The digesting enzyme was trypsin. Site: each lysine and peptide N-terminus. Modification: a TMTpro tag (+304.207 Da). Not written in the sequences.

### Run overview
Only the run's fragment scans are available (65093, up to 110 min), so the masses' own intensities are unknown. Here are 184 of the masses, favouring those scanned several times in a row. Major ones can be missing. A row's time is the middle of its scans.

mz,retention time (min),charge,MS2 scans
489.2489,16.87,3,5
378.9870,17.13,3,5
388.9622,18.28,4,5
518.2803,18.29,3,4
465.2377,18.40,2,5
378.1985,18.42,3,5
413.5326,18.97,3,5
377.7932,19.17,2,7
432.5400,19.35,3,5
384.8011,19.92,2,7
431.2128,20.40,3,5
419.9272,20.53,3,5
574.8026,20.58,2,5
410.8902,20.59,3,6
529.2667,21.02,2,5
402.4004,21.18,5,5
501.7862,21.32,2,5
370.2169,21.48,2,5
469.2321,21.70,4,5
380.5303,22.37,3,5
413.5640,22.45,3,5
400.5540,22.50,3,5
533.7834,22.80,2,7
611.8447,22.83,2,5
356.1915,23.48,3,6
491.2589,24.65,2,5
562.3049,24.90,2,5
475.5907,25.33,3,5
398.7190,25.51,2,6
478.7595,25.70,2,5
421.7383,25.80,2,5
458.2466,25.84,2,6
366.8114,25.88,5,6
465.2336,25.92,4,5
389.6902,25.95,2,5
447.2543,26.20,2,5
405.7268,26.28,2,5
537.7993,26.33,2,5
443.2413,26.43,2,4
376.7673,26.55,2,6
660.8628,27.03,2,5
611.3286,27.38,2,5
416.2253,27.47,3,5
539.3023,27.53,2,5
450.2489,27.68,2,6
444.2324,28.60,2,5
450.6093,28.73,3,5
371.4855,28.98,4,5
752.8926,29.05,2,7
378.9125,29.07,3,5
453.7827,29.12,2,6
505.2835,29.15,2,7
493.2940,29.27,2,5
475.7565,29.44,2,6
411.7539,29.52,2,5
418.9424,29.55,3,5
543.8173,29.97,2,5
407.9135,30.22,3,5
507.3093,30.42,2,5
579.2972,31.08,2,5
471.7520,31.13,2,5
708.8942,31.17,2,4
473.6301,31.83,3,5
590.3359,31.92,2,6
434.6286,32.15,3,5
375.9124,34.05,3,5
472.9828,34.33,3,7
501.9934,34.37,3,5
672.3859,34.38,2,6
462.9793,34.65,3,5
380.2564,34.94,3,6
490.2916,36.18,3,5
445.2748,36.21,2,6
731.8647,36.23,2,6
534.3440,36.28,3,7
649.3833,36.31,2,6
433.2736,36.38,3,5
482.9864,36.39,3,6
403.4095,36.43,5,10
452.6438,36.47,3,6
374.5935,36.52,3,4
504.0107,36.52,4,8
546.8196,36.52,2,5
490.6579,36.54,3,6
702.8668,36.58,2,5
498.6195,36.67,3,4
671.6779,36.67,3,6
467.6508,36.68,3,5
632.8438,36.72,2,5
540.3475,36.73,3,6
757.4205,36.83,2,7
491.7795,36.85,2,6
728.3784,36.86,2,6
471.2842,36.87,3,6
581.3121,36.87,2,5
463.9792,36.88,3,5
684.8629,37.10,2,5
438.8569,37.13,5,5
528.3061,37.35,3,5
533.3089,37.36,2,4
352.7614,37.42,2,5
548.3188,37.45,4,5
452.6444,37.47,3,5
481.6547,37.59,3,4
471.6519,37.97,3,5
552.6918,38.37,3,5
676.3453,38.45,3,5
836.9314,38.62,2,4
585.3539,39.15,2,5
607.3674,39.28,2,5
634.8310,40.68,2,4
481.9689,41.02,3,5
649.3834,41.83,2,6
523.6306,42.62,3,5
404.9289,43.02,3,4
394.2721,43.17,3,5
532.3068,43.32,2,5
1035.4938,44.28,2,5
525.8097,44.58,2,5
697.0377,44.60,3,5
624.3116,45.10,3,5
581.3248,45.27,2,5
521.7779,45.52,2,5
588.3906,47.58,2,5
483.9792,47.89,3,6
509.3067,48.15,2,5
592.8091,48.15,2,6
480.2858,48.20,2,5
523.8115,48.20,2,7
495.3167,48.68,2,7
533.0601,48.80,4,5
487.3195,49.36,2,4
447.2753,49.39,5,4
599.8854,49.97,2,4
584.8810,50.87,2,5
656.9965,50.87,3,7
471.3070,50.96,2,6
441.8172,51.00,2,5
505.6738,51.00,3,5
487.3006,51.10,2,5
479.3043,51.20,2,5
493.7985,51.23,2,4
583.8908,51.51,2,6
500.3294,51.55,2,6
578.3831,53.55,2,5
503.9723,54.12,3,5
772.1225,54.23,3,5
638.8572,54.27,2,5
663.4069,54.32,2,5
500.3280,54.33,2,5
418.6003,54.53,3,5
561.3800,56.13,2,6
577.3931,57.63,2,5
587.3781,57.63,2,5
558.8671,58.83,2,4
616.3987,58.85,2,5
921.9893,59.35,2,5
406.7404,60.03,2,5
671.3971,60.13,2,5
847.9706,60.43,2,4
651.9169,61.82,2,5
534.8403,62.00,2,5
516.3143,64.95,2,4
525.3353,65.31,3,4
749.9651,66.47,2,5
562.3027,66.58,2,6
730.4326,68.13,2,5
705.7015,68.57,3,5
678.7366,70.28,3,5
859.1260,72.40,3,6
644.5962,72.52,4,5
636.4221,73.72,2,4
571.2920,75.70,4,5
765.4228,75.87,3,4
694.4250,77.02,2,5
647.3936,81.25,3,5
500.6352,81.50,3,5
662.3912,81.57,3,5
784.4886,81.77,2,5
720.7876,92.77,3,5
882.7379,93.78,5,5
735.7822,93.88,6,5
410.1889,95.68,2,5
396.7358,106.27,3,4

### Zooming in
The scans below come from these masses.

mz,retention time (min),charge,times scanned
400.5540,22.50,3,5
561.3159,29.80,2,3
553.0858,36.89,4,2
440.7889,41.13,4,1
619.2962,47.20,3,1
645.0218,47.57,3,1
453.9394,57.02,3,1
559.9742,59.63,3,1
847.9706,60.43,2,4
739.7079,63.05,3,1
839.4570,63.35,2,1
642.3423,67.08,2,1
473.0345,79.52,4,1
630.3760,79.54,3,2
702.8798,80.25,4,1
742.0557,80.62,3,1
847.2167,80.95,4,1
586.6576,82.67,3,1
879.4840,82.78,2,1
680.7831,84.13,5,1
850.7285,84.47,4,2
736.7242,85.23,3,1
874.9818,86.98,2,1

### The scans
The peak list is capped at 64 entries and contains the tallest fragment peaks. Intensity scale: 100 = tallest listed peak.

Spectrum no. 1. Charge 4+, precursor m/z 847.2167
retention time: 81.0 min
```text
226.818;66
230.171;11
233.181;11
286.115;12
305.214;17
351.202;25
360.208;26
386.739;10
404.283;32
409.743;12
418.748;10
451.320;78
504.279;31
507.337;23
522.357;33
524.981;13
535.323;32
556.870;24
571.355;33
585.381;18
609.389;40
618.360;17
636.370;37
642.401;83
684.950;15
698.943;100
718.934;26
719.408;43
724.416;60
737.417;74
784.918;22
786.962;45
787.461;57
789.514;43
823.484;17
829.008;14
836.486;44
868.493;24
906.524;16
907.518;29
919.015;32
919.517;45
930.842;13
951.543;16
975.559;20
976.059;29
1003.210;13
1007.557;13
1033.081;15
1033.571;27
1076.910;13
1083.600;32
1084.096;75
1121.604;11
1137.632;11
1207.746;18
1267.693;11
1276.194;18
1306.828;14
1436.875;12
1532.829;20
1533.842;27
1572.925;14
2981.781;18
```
What each peak is: 571.355 [y5]; 1207.746 [y8 +FGK]; 1306.828 [y9 +V]; 1572.925 [y11 +HE]; 786.962 [y11^2]; 524.981 [y11^3]; 868.493 [y12^2 +Y]; 919.015 [y13^2 +T]; 975.559 [y14^2 +I]; 1033.081 [y15^2 +D]; 1083.600 [y16^2 +T]; 404.283 [b1 +V]; 535.323 [b2 +M]; 636.370 [b3 +T]; 737.417 [b4 +T]; 836.486 [b5 +V]; 1007.557 [b7 +NG]; 1121.604 [b8 +N]; 618.360 [b3-18]; 719.408 [b4-18]; 286.115 [int. NGN]; 305.214 [intact tag]; 787.461 [y11^2 M+1]; 919.517 [y13^2 M+1]; 976.059 [y14^2 M+1]; 1084.096 [y16^2 M+1]
Proposed peptides:
#1 VMTTVNGNVTDITYHEVFGKPVSIR, probability 0.99

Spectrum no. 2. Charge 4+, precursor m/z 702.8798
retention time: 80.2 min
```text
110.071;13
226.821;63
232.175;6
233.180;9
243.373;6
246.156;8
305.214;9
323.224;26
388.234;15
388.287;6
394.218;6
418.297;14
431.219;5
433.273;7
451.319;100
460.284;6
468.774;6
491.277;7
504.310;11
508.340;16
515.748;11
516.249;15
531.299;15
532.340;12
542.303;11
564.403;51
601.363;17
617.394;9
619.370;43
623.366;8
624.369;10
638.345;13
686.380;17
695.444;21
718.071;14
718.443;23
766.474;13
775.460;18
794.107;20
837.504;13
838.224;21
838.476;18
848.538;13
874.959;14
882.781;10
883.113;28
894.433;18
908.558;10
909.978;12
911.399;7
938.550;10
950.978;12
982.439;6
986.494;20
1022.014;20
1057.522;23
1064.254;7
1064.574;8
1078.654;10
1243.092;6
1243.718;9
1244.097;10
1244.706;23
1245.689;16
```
What each peak is: 451.319 [y1 +K]; 564.403 [y2 +L]; 695.444 [y3 +M]; 766.474 [y4 +A]; 908.558 [y6 +AA]; 1078.654 [y8 +GI]; 909.978 [y15^2]; 418.297 [b1 +I]; 532.340 [b2 +N]; 619.370 [b3 +S]; 718.443 [b4 +V]; 775.460 [b5 +G]; 894.433 [b15^2]; 950.978 [b16^2 +I]; 986.494 [b17^2 +A]; 1022.014 [b18^2 +A]; 1057.522 [b19^2 +A]; 601.363 [b3-18]; 110.071 [imm H]; 305.214 [intact tag]
Proposed peptides:
#1 INSVGSQASDGWSHGIAAAMLK, probability 0.99

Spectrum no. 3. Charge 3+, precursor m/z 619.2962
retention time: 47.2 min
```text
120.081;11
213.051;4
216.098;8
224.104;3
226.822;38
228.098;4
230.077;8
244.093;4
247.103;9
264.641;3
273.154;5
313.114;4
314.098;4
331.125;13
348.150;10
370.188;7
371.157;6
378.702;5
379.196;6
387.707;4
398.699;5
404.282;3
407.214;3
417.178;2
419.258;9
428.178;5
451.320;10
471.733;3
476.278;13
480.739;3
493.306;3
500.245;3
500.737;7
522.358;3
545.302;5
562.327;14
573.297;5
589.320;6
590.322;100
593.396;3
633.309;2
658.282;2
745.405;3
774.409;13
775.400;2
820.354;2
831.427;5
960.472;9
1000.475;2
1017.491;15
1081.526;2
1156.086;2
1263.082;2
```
What each peak is: 247.103 [y2 +NN]; 348.150 [y3 +T]; 419.258 [b1 +N]; 476.278 [b2 +G]; 590.322 [b3 +N]; 774.409 [b5 +PS]; 831.427 [b6 +G]; 960.472 [b7 +E]; 1017.491 [b8 +G]; 230.077 [y2-17]; 331.125 [y3-17]; 573.297 [b3-17]; 1000.475 [b8-17]; 562.327 [a3]; 216.098 [int. TN]; 244.093 [int. GEG]; 371.157 [int. PSGE]; 428.178 [int. PSGEG]; 120.081 [imm F]
Proposed peptides:
#1 NGNPSGEGFTSGVTNN, probability 0.99

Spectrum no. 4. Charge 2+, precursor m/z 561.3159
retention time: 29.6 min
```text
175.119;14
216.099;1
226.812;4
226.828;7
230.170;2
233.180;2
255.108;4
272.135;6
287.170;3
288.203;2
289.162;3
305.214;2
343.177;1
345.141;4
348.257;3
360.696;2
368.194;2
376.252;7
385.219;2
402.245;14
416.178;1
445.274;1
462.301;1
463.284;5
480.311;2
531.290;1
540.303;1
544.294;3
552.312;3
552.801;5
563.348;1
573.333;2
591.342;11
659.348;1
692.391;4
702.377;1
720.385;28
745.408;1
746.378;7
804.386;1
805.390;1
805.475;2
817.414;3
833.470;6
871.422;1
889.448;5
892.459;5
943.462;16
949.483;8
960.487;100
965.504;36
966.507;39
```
What each peak is: 175.119 [y1 +R]; 289.162 [y2 +N]; 402.245 [y3 +L]; 531.290 [y4 +E]; 659.348 [y5 +Q]; 746.378 [y6 +S]; 376.252 [b1 +A]; 463.284 [b2 +S]; 591.342 [b3 +Q]; 720.385 [b4 +E]; 833.470 [b5 +L]; 272.135 [y2-17]; 385.219 [y3-17]; 445.274 [b2-18]; 573.333 [b3-18]; 702.377 [b4-18]; 348.257 [a1]; 563.348 [a3]; 692.391 [a4]; 805.475 [a5]; 552.312 [prec-18^2]; 552.801 [prec-17^2]; 345.141 [int. SQE]; 305.214 [intact tag]
Proposed peptides:
#1 ASQELNR, probability 0.99

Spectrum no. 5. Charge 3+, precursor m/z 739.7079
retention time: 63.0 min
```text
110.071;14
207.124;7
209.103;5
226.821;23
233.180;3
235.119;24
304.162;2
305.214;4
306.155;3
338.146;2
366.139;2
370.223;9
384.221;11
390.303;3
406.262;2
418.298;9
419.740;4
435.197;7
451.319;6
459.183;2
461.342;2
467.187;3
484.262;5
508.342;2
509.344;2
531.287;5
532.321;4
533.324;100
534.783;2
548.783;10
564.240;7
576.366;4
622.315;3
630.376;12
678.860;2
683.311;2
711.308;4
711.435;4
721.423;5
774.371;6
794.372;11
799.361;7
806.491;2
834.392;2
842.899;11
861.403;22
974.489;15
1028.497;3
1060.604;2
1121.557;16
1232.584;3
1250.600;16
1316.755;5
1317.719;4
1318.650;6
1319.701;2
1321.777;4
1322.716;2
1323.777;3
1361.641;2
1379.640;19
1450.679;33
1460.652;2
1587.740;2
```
What each peak is: 304.162 [y2 +ER]; 531.287 [y4 +QV]; 774.371 [y6 +NE]; 861.403 [y7 +S]; 974.489 [y8 +L]; 1121.557 [y9 +F]; 1250.600 [y10 +E]; 1379.640 [y11 +E]; 1450.679 [y12 +A]; 1587.740 [y13 +H]; 794.372 [y13^2]; 842.899 [y14^2 +P]; 418.298 [b1 +I]; 533.324 [b2 +D]; 630.376 [b3 +P]; 384.221 [b4^2 +H]; 419.740 [b5^2 +A]; 484.262 [b6^2 +E]; 548.783 [b7^2 +E]; 622.315 [b8^2 +F]; 678.860 [b9^2 +L]; 1232.584 [y10-18]; 1361.641 [y11-18]; 834.392 [y14-17^2]; 390.303 [a1]; 207.124 [int. PH-28]; 209.103 [int. HA]; 235.119 [int. PH]; 306.155 [int. PHA]; 338.146 [int. HAE]; 435.197 [int. PHAE]; 459.183 [int. SNEQ]; 467.187 [int. HAEE]; 564.240 [int. PHAEE]; 711.308 [int. PHAEEF]; 110.071 [imm H]; 305.214 [intact tag]
Proposed peptides:
#1 IDPHAEEFLSNEQVER, probability 0.99

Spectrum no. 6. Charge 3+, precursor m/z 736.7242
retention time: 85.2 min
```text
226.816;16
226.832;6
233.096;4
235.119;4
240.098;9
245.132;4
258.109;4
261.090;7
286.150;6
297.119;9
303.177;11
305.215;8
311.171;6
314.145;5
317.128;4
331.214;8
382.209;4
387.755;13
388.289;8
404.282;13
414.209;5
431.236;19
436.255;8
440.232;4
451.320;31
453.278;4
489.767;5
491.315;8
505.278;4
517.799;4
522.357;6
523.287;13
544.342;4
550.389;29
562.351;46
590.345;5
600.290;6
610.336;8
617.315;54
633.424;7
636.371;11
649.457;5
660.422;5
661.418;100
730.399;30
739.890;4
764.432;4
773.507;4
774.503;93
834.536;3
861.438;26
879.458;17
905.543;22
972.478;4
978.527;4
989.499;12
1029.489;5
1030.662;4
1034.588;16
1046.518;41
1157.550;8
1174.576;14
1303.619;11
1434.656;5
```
What each peak is: 303.177 [y2 +QR]; 431.236 [y3 +Q]; 617.315 [y4 +W]; 730.399 [y5 +I]; 861.438 [y6 +M]; 989.499 [y7 +Q]; 1046.518 [y8 +G]; 1174.576 [y9 +Q]; 1303.619 [y10 +E]; 1434.656 [y11 +M]; 404.282 [b1 +V]; 491.315 [b2 +S]; 562.351 [b3 +A]; 661.418 [b4 +V]; 774.503 [b5 +L]; 905.543 [b6 +M]; 1034.588 [b7 +E]; 286.150 [y2-17]; 414.209 [y3-17]; 600.290 [y4-17]; 972.478 [y7-17]; 1029.489 [y8-17]; 1157.550 [y9-17]; 544.342 [b3-18]; 633.424 [a4]; 233.096 [int. ME-28]; 240.098 [int. EQ-18]; 245.132 [int. LM]; 258.109 [int. EQ]; 261.090 [int. ME]; 314.145 [int. QGQ]; 317.128 [int. GQM]; 305.215 [intact tag]
Proposed peptides:
#1 VSAVLMEQGQMIWQQR, probability 0.99

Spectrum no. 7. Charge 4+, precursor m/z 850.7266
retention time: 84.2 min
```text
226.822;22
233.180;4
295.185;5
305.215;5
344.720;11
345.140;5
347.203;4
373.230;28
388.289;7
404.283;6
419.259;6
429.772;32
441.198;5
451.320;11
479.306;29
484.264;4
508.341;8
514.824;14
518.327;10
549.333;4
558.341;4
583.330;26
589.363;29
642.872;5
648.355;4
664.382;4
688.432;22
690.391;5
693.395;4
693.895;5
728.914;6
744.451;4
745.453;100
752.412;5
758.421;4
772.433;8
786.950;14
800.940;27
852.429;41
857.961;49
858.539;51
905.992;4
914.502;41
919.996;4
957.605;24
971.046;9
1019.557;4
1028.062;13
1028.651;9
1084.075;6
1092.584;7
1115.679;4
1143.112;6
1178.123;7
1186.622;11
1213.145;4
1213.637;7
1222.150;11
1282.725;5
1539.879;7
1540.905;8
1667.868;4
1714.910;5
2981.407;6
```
What each peak is: 347.203 [y3 +TAR]; 484.264 [y4 +H]; 583.330 [y5 +V]; 852.429 [y8 +PGD]; 642.872 [y9^2 +K]; 693.395 [y10^2 +T]; 728.914 [y11^2 +A]; 772.433 [y12^2 +S]; 800.940 [y13^2 +G]; 1714.910 [y14 +N]; 857.961 [y14^2]; 914.502 [y15^2 +I]; 971.046 [y16^2 +L]; 1028.062 [y17^2 +N]; 1092.584 [y18^2 +E]; 1143.112 [y19^2 +T]; 1186.622 [y20^2 +S]; 1222.150 [y21^2 +A]; 404.283 [b1 +V]; 518.327 [b2 +N]; 589.363 [b3 +A]; 688.432 [b4 +V]; 745.453 [b5 +G]; 858.539 [b6 +L]; 957.605 [b7 +V]; 1028.651 [b8 +A]; 1115.679 [b9 +S]; 905.992 [y15-17^2]; 1019.557 [y17-17^2]; 1084.075 [y18-17^2]; 1178.123 [y20-17^2]; 1213.145 [y21-18^2]; 1213.637 [y21-17^2]; 345.140 [int. TEN]; 305.215 [intact tag]; 693.895 [y10^2 M+1]
Proposed peptides:
#1 VNAVGLVASTENLINGSATKPGDVHTAR, probability 0.99

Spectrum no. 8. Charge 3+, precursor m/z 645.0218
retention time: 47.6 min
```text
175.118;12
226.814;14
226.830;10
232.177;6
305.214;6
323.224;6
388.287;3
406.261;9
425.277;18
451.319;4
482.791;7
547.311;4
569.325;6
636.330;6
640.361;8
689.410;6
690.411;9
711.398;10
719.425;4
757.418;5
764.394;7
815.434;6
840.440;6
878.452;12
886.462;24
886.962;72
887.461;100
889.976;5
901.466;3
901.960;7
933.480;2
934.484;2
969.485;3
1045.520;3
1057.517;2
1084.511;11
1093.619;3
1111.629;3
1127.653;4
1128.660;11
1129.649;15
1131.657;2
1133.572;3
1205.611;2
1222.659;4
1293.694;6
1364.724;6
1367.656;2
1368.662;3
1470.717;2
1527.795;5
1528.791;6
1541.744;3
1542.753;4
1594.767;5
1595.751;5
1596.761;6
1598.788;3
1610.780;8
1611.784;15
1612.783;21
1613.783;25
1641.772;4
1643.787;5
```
What each peak is: 175.118 [y1 +R]; 425.277 [y4^2 +IKE]; 482.791 [y5^2 +D]; 1093.619 [y6 +E]; 547.311 [y6^2]; 1222.659 [y7 +E]; 1293.694 [y8 +A]; 1364.724 [y9 +A]; 1527.795 [y10 +Y]; 764.394 [y10^2]; 406.261 [b1 +T]; 569.325 [b2 +Y]; 640.361 [b3 +A]; 711.398 [b4 +A]; 840.440 [b5 +E]; 969.485 [b6 +E]; 1084.511 [b7 +D]; 305.214 [intact tag]; 1528.791 [y10 M+1]
Proposed peptides:
#1 TYAAEEDIKER, probability 0.99

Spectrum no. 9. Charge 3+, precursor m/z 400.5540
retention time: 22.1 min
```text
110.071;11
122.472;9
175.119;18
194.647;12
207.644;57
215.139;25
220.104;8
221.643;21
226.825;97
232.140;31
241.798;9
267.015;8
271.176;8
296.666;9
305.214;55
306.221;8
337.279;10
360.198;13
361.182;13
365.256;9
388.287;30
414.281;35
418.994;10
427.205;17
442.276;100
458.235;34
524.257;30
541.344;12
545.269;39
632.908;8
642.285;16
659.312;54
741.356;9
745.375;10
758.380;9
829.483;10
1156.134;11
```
What each peak is: 175.119 [y1 +R]; 232.140 [y2 +G]; 361.182 [y3 +E]; 458.235 [y4 +P]; 545.269 [y5 +S]; 659.312 [y6 +N]; 758.380 [y7 +V]; 442.276 [b1 +H]; 221.643 [b1^2]; 541.344 [b2 +V]; 271.176 [b2^2]; 642.285 [y6-17]; 741.356 [y7-17]; 414.281 [a1]; 110.071 [imm H]; 305.214 [intact tag]
Proposed peptides:
#1 HVNSPEGR, probability 0.99

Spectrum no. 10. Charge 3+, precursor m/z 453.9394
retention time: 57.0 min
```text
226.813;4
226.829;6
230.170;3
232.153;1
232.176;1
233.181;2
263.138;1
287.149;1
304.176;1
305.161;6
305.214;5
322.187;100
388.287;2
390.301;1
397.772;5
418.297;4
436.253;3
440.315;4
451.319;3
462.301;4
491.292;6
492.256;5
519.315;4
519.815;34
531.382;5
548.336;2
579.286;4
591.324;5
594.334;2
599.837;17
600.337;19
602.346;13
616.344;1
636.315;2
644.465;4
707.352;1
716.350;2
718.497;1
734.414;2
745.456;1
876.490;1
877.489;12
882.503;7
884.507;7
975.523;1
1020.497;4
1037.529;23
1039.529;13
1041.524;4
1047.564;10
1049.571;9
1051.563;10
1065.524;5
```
What each peak is: 492.256 [y4]; 579.286 [y5 +S]; 716.350 [y6 +H]; 418.297 [b1 +I]; 531.382 [b2 +I]; 644.465 [b3 +L]; 390.301 [a1]; 305.214 [intact tag]
Proposed peptides:
#1 IILHSPYGR, probability 0.65

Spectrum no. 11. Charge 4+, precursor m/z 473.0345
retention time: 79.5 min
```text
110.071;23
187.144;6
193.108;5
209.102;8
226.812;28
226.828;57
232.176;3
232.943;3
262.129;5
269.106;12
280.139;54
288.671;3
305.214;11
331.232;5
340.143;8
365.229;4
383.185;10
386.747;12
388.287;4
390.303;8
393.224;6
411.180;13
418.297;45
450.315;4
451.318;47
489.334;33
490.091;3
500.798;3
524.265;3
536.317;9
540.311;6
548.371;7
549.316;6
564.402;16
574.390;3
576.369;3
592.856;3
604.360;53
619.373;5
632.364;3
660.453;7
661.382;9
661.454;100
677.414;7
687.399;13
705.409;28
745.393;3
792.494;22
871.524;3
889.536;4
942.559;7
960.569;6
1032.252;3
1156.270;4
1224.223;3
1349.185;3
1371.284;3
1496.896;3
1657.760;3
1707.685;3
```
What each peak is: 451.318 [y1 +K]; 564.402 [y2 +L]; 661.454 [y3 +P]; 331.232 [y3^2]; 792.494 [y4 +M]; 500.798 [y6^2 +AH]; 536.317 [y7^2 +A]; 592.856 [y8^2 +I]; 418.297 [b1 +L]; 489.334 [b2 +A]; 604.360 [b3 +D]; 705.409 [b4 +T]; 889.536 [b6 +IA]; 960.569 [b7 +A]; 549.316 [b8^2 +H]; 687.399 [b4-18]; 871.524 [b6-18]; 942.559 [b7-18]; 540.311 [b8-18^2]; 390.303 [a1]; 576.369 [a3]; 677.414 [a4]; 209.102 [int. AH]; 269.106 [int. HM]; 280.139 [int. AAH]; 340.143 [int. AHM]; 393.224 [int. IAAH]; 411.180 [int. AAHM]; 110.071 [imm H]; 305.214 [intact tag]
Proposed peptides:
#1 LADTIAAHMPLK, probability 0.99

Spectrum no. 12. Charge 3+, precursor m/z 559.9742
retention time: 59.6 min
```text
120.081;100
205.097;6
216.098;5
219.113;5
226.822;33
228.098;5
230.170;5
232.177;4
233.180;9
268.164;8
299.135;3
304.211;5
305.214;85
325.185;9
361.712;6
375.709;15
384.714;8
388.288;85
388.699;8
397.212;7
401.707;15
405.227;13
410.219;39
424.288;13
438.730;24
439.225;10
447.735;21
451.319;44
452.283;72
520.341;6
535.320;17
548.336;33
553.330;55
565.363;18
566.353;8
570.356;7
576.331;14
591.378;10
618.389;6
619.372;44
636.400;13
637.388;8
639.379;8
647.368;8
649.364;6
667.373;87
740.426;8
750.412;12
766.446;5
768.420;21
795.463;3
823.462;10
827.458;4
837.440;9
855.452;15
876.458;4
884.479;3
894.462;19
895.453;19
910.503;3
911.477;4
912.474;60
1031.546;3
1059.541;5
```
What each peak is: 451.319 [y1 +K]; 548.336 [y2 +N[Ammonia-loss]]; 619.372 [y3 +A]; 766.446 [y4 +F]; 823.462 [y5 +G]; 910.503 [y6 +S]; 452.283 [b1 +F]; 553.330 [b2 +T]; 667.373 [b3 +N]; 768.420 [b4 +T]; 855.452 [b5 +S]; 912.474 [b6 +G]; 1059.541 [b7 +F]; 535.320 [b2-18]; 649.364 [b3-18]; 750.412 [b4-18]; 837.440 [b5-18]; 894.462 [b6-18]; 895.453 [b6-17]; 424.288 [a1]; 639.379 [a3]; 740.426 [a4]; 827.458 [a5]; 884.479 [a6]; 1031.546 [a7]; 205.097 [int. GF]; 216.098 [int. TN]; 219.113 [int. FA]; 120.081 [imm F]; 305.214 [intact tag]
Proposed peptides:
#1 FTNTSGFAN[Ammonia-loss]K, probability 0.40

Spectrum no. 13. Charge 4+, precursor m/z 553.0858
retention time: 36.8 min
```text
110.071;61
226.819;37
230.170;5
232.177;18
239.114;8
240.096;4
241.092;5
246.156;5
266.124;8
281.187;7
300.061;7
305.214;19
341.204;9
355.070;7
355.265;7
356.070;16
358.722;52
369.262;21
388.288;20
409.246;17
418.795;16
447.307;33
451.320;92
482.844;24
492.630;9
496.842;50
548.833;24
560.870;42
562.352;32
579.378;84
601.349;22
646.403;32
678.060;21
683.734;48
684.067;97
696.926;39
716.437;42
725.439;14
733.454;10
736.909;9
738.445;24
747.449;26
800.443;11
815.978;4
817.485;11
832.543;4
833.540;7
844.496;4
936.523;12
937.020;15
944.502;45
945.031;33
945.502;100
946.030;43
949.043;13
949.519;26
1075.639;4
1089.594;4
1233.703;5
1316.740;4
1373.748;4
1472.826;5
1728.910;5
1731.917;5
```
What each peak is: 451.320 [y1 +K]; 579.378 [y2 +Q]; 716.437 [y3 +H]; 358.722 [y3^2]; 817.485 [y4 +T]; 409.246 [y4^2]; 1089.594 [y7 +NGT]; 1373.748 [y10 +GVQ]; 1472.826 [y11 +V]; 736.909 [y11^2]; 369.262 [b1^2 +K]; 418.795 [b2^2 +V]; 447.307 [b3^2 +G]; 496.842 [b4^2 +V]; 560.870 [b5^2 +Q]; 646.403 [b7^2 +NG]; 696.926 [b8^2 +T]; 747.449 [b9^2 +T]; 815.978 [b10^2 +H]; 562.352 [y2-17]; 738.445 [b9-18^2]; 548.833 [prec-17^4]; 239.114 [int. TH]; 266.124 [int. HQ]; 110.071 [imm H]; 305.214 [intact tag]
Proposed peptides:
#1 KVGVQNGTTHQK, probability 0.99

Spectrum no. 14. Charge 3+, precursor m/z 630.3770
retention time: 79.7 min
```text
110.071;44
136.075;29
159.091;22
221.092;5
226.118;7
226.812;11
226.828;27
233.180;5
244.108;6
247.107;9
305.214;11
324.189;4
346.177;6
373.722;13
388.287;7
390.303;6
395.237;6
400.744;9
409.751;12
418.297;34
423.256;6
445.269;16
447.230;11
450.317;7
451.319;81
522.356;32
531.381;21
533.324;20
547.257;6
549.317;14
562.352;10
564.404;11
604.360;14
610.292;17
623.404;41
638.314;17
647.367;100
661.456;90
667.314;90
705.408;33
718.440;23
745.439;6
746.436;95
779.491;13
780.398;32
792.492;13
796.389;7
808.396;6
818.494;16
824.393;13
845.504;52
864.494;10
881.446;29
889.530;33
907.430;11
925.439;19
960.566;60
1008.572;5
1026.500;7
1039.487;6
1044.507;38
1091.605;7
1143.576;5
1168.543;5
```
The same neutral mass as scan 11, at another charge and at about the same time. The peaks in common include scan 11's b4, b6, b7, b8^2, y1, y2, y3 and y4.
What each peak is: 451.319 [y1 +K]; 564.404 [y2 +L]; 661.456 [y3 +P]; 792.492 [y4 +M]; 418.297 [b1 +L]; 604.360 [b3 +AD]; 705.408 [b4 +T]; 818.494 [b5 +I]; 889.530 [b6 +A]; 960.566 [b7 +A]; 549.317 [b8^2 +H]; 390.303 [a1]; 110.071 [imm H]; 305.214 [intact tag]
Proposed peptides:
#1 LADTIAAHMPLK, probability 0.98
Likely co-fragmented peptide: LDNVVYTLGYANSR (3+, m/z 630.34): 447.230 [y4]; 533.324 [b2]; 610.292 [y5]; 647.367 [b3]; 667.314 [y6]; 746.436 [b4]; 780.398 [y7]; 845.504 [b5]; 881.446 [y8]; 1008.572 [b6]; 1044.507 [y9]; 1143.576 [y10]

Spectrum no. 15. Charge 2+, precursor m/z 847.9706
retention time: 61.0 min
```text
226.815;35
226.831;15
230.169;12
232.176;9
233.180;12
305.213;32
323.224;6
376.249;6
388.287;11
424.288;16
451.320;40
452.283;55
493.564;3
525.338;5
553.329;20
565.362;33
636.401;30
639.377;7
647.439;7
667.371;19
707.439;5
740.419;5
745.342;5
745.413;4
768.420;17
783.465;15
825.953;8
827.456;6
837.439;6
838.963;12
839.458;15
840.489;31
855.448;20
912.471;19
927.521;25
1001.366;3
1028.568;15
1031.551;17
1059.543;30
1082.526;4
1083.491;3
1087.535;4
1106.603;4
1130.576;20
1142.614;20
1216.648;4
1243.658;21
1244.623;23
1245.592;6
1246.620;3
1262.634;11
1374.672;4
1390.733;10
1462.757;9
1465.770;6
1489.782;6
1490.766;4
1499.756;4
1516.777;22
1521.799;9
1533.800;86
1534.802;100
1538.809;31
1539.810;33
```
What each peak is: 451.320 [y1 +K]; 565.362 [y2 +N]; 636.401 [y3 +A]; 783.465 [y4 +F]; 840.489 [y5 +G]; 927.521 [y6 +S]; 1028.568 [y7 +T]; 1142.614 [y8 +N]; 1243.658 [y9 +T]; 452.283 [b1 +F]; 553.329 [b2 +T]; 667.371 [b3 +N]; 768.420 [b4 +T]; 855.448 [b5 +S]; 912.471 [b6 +G]; 1059.543 [b7 +F]; 1130.576 [b8 +A]; 1244.623 [b9 +N]; 837.439 [b5-18]; 424.288 [a1]; 525.338 [a2]; 639.377 [a3]; 827.456 [a5]; 1031.551 [a7]; 838.963 [prec-18^2]; 839.458 [prec-17^2]; 305.213 [intact tag]
Proposed peptides:
#1 FTNTSGFANK, probability 0.99

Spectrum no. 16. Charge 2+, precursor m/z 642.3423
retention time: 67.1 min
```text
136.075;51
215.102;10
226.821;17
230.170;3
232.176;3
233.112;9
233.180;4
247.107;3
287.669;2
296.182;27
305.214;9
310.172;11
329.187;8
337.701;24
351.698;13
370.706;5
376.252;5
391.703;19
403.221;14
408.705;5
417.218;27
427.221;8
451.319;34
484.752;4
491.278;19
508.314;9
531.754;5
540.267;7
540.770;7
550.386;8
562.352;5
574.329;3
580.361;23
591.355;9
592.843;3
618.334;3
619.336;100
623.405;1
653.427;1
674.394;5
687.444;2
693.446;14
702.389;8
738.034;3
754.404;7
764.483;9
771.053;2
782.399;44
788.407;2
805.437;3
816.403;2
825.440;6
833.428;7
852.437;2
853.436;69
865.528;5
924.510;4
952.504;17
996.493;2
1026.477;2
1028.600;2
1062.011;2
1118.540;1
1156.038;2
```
What each peak is: 233.112 [y2 +DV]; 376.252 [b1 +A]; 491.278 [b2 +D]; 619.336 [b3 +Q]; 782.399 [b4 +Y]; 853.436 [b5 +A]; 952.504 [b6 +V]; 215.102 [y2-18]; 754.404 [a4]; 825.440 [a5]; 924.510 [a6]; 136.075 [imm Y]; 305.214 [intact tag]
Proposed peptides:
#1 ADQYAVVDV, probability 0.95

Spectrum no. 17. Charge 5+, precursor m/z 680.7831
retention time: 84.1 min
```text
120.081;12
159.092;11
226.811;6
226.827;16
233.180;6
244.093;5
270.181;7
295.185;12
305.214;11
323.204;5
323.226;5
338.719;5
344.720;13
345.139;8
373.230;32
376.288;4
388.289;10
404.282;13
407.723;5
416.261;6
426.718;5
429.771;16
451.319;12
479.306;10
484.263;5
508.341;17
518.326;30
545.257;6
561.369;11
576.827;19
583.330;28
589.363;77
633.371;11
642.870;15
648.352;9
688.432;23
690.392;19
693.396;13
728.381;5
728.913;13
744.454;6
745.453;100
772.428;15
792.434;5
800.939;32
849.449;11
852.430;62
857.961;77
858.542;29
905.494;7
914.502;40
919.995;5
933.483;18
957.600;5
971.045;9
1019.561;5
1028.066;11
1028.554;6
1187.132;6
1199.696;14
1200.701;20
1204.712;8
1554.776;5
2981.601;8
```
Same neutral mass as scan 7, at another charge and at about the same time. The peaks in common include scan 7's y10^2, y11^2, y12^2, y13^2, y14^2, y15^2, y16^2 and y17^2.
What each peak is: 484.263 [y4]; 583.330 [y5 +V]; 852.430 [y8 +PGD]; 426.718 [y8^2]; 642.870 [y9^2 +K]; 693.396 [y10^2 +T]; 728.913 [y11^2 +A]; 772.428 [y12^2 +S]; 800.939 [y13^2 +G]; 857.961 [y14^2 +N]; 914.502 [y15^2 +I]; 971.045 [y16^2 +L]; 1028.066 [y17^2 +N]; 404.282 [b1 +V]; 518.326 [b2 +N]; 589.363 [b3 +A]; 688.432 [b4 +V]; 745.453 [b5 +G]; 858.542 [b6 +L]; 957.600 [b7 +V]; 792.434 [y13-17^2]; 849.449 [y14-17^2]; 905.494 [y15-18^2]; 1019.561 [y17-17^2]; 1199.696 [b10-17]; 376.288 [a1]; 561.369 [a3]; 244.093 [int. EN]; 270.181 [int. VGL]; 345.139 [int. TEN]; 305.214 [intact tag]; 1200.701 [b10-17 M+1]
Proposed peptides:
#1 VNAVGLVASTENLINGSATKPGDVHTAR, probability 0.99

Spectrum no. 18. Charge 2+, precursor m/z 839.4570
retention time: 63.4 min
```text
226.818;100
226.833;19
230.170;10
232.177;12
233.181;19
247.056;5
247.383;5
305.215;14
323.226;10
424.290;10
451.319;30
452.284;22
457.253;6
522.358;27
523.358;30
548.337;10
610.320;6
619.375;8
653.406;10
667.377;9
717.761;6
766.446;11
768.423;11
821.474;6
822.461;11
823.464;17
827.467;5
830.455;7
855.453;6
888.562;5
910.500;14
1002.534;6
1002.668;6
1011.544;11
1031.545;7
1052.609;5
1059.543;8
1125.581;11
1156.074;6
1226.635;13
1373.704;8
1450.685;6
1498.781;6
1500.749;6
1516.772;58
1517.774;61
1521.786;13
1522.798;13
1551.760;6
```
Against scan 15, the neutral mass is about 17.03 Da lighter. The peaks in common include scan 15's b1, b3, b4, b5, b7 and y1. Moved by the same mass: scan 15's y2 to 548.337, y3 to 619.375, y4 to 766.446, y5 to 823.464, y6 to 910.500.
What each peak is: 451.319 [y1 +K]; 548.337 [y2 +N[Ammonia-loss]]; 619.375 [y3 +A]; 766.446 [y4 +F]; 823.464 [y5 +G]; 910.500 [y6 +S]; 1011.544 [y7 +T]; 1125.581 [y8 +N]; 1226.635 [y9 +T]; 452.284 [b1 +F]; 667.377 [b3 +TN]; 768.423 [b4 +T]; 855.453 [b5 +S]; 1059.543 [b7 +GF]; 424.290 [a1]; 1031.545 [a7]; 830.455 [prec-18^2]; 305.215 [intact tag]
Proposed peptides:
#1 FTNTSGFAN[Ammonia-loss]K, probability 0.75

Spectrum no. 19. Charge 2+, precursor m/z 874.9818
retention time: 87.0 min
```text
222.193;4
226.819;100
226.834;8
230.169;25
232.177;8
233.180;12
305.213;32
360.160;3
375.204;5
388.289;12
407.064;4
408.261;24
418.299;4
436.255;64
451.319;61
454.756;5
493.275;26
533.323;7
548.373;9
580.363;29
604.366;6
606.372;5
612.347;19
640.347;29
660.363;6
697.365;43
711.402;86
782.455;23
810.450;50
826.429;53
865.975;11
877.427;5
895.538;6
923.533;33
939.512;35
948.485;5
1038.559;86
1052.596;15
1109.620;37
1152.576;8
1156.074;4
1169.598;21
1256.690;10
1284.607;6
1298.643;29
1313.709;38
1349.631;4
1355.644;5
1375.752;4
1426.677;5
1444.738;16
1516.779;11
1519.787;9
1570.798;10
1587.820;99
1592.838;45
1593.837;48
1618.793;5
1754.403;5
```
What each peak is: 451.319 [y1 +K]; 580.363 [y2 +E]; 711.402 [y3 +M]; 826.429 [y4 +D]; 939.512 [y5 +L]; 1052.596 [y6 +L]; 1109.620 [y7 +G]; 1256.690 [y8 +F]; 1313.709 [y9 +G]; 436.255 [b1 +M]; 493.275 [b2 +G]; 640.347 [b3 +F]; 697.365 [b4 +G]; 810.450 [b5 +L]; 923.533 [b6 +L]; 1038.559 [b7 +D]; 1169.598 [b8 +M]; 1298.643 [b9 +E]; 408.261 [a1]; 612.347 [a3]; 782.455 [a5]; 895.538 [a6]; 865.975 [prec-18^2]; 360.160 [int. LDM]; 375.204 [int. GFGL]; 305.213 [intact tag]
Proposed peptides:
#1 MGFGLLDMEK, probability 0.99

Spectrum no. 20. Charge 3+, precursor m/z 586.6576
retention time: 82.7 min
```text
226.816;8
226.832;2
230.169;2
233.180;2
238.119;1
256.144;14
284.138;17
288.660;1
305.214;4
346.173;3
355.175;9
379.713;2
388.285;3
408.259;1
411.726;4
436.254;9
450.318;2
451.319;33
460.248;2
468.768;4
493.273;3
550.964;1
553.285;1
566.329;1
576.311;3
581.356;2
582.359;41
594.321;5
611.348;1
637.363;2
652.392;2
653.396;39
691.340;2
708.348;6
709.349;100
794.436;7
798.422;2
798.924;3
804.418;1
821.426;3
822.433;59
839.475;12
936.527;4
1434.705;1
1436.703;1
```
What each peak is: 451.319 [y1 +K]; 582.359 [y2 +M]; 653.396 [y3 +A]; 839.475 [y4 +W]; 936.527 [y5 +P]; 468.768 [y5^2]; 436.254 [b1 +M]; 493.273 [b2 +G]; 594.321 [b3 +T]; 709.349 [b4 +D]; 822.433 [b5 +L]; 411.726 [y4-17^2]; 576.311 [b3-18]; 691.340 [b4-18]; 804.418 [b5-18]; 408.259 [a1]; 566.329 [a3]; 794.436 [a5]; 256.144 [int. PW-28]; 284.138 [int. PW]; 355.175 [int. PWA]; 305.214 [intact tag]
Proposed peptides:
#1 MGTDLPWAMK, probability 0.99

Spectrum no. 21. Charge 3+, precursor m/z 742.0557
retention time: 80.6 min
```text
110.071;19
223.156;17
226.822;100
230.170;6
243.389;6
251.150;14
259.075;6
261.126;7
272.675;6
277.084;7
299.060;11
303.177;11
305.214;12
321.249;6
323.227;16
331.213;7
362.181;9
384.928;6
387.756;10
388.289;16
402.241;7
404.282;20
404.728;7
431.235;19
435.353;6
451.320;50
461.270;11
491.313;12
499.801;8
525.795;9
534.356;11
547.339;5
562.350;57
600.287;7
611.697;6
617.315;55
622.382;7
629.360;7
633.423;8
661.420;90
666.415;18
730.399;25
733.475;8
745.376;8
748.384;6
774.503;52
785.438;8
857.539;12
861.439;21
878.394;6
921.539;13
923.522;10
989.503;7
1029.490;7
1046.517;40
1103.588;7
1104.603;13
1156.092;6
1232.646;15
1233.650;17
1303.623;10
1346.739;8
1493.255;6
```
Relative to scan 6, the neutral mass is about 15.99 Da heavier. Shared peaks include that scan's y2, y3, y4, y5, y6, y7, y8 and y10. Shifted by that mass: that scan's b6 to 921.539.
What each peak is: 303.177 [y2 +QR]; 431.235 [y3 +Q]; 617.315 [y4 +W]; 730.399 [y5 +I]; 861.439 [y6 +M]; 989.503 [y7 +Q]; 1046.517 [y8 +G]; 1303.623 [y10 +EQ]; 404.282 [b1 +V]; 491.313 [b2 +S]; 562.350 [b3 +A]; 661.420 [b4 +V]; 774.503 [b5 +L]; 921.539 [b6 +M[Oxidation]]; 600.287 [y4-17]; 1029.490 [y8-17]; 857.539 [b6-64]; 534.356 [a3]; 633.423 [a4]; 259.075 [int. M[Oxidation]E-18]; 261.126 [int. LM[Oxidation]]; 277.084 [int. M[Oxidation]E]; 305.214 [intact tag]
Proposed peptides:
#1 VSAVLM[Oxidation]EQGQMIWQQR, probability 0.99

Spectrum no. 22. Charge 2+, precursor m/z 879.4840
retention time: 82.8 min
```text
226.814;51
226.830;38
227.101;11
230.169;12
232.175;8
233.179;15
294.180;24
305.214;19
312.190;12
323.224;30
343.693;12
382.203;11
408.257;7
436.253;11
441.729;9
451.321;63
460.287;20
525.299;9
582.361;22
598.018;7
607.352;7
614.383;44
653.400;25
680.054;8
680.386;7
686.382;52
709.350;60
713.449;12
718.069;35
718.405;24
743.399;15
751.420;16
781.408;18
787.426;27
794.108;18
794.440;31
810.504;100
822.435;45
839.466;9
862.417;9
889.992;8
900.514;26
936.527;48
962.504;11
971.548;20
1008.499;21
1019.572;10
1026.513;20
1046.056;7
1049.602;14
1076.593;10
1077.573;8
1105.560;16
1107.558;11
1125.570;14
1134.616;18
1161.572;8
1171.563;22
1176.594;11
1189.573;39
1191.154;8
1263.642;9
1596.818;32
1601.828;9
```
Same neutral mass as scan 20, in a different charge state and at about the same time. Shared peaks include that scan's b1, b4, b5, y1, y2, y3, y4 and y5.
What each peak is: 451.321 [y1 +K]; 582.361 [y2 +M]; 653.400 [y3 +A]; 839.466 [y4 +W]; 936.527 [y5 +P]; 1049.602 [y6 +L]; 436.253 [b1 +M]; 709.350 [b4 +GTD]; 822.435 [b5 +L]; 1105.560 [b7 +PW]; 1176.594 [b8 +A]; 408.257 [a1]; 794.440 [a5]; 1077.573 [a7]; 305.214 [intact tag]
Proposed peptides:
#1 MGTDLPWAMK, probability 0.99

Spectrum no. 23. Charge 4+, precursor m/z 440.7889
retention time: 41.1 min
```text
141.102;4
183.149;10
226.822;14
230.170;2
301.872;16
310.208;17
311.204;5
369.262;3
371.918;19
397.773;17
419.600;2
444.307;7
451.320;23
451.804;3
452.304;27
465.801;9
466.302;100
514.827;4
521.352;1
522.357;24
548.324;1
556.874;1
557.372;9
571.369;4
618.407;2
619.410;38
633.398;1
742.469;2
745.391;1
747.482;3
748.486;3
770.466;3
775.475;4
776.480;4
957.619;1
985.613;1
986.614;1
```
What each peak is: 451.320 [y1 +K]; 522.357 [y2 +A]; 619.410 [y3 +P]; 310.208 [y3^2]; 369.262 [b1^2 +K]; 397.773 [b2^2 +G]; 466.302 [b3^2 +H]; 311.204 [b3^3]; 514.827 [b4^2 +P]; 571.369 [b5^2 +I]
Proposed peptides:
#1 KGHPIPAK, probability 0.99

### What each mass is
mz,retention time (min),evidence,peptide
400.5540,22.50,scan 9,HVNSPEGR
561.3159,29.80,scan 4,ASQELNR
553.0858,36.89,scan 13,KVGVQNGTTHQK
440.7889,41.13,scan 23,KGHPIPAK
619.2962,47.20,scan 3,NGNPSGEGFTSGVTNN
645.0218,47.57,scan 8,TYAAEEDIKER
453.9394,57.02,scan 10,IILHSPYGR (uncertain)
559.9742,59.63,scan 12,FTNTSGFAN[Ammonia-loss]K (only a guess)
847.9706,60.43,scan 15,FTNTSGFANK
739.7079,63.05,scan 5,IDPHAEEFLSNEQVER
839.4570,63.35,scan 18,FTNTSGFAN[Ammonia-loss]K (uncertain)
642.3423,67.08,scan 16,ADQYAVVDV
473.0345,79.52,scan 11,LADTIAAHMPLK
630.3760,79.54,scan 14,LADTIAAHMPLK
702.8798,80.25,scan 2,INSVGSQASDGWSHGIAAAMLK
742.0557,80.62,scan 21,VSAVLM[Oxidation]EQGQMIWQQR
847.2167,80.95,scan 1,VMTTVNGNVTDITYHEVFGKPVSIR
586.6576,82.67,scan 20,MGTDLPWAMK
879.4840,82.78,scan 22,MGTDLPWAMK
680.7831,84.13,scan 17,VNAVGLVASTENLINGSATKPGDVHTAR
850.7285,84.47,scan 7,VNAVGLVASTENLINGSATKPGDVHTAR
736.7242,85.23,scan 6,VSAVLMEQGQMIWQQR
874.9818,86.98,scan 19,MGFGLLDMEK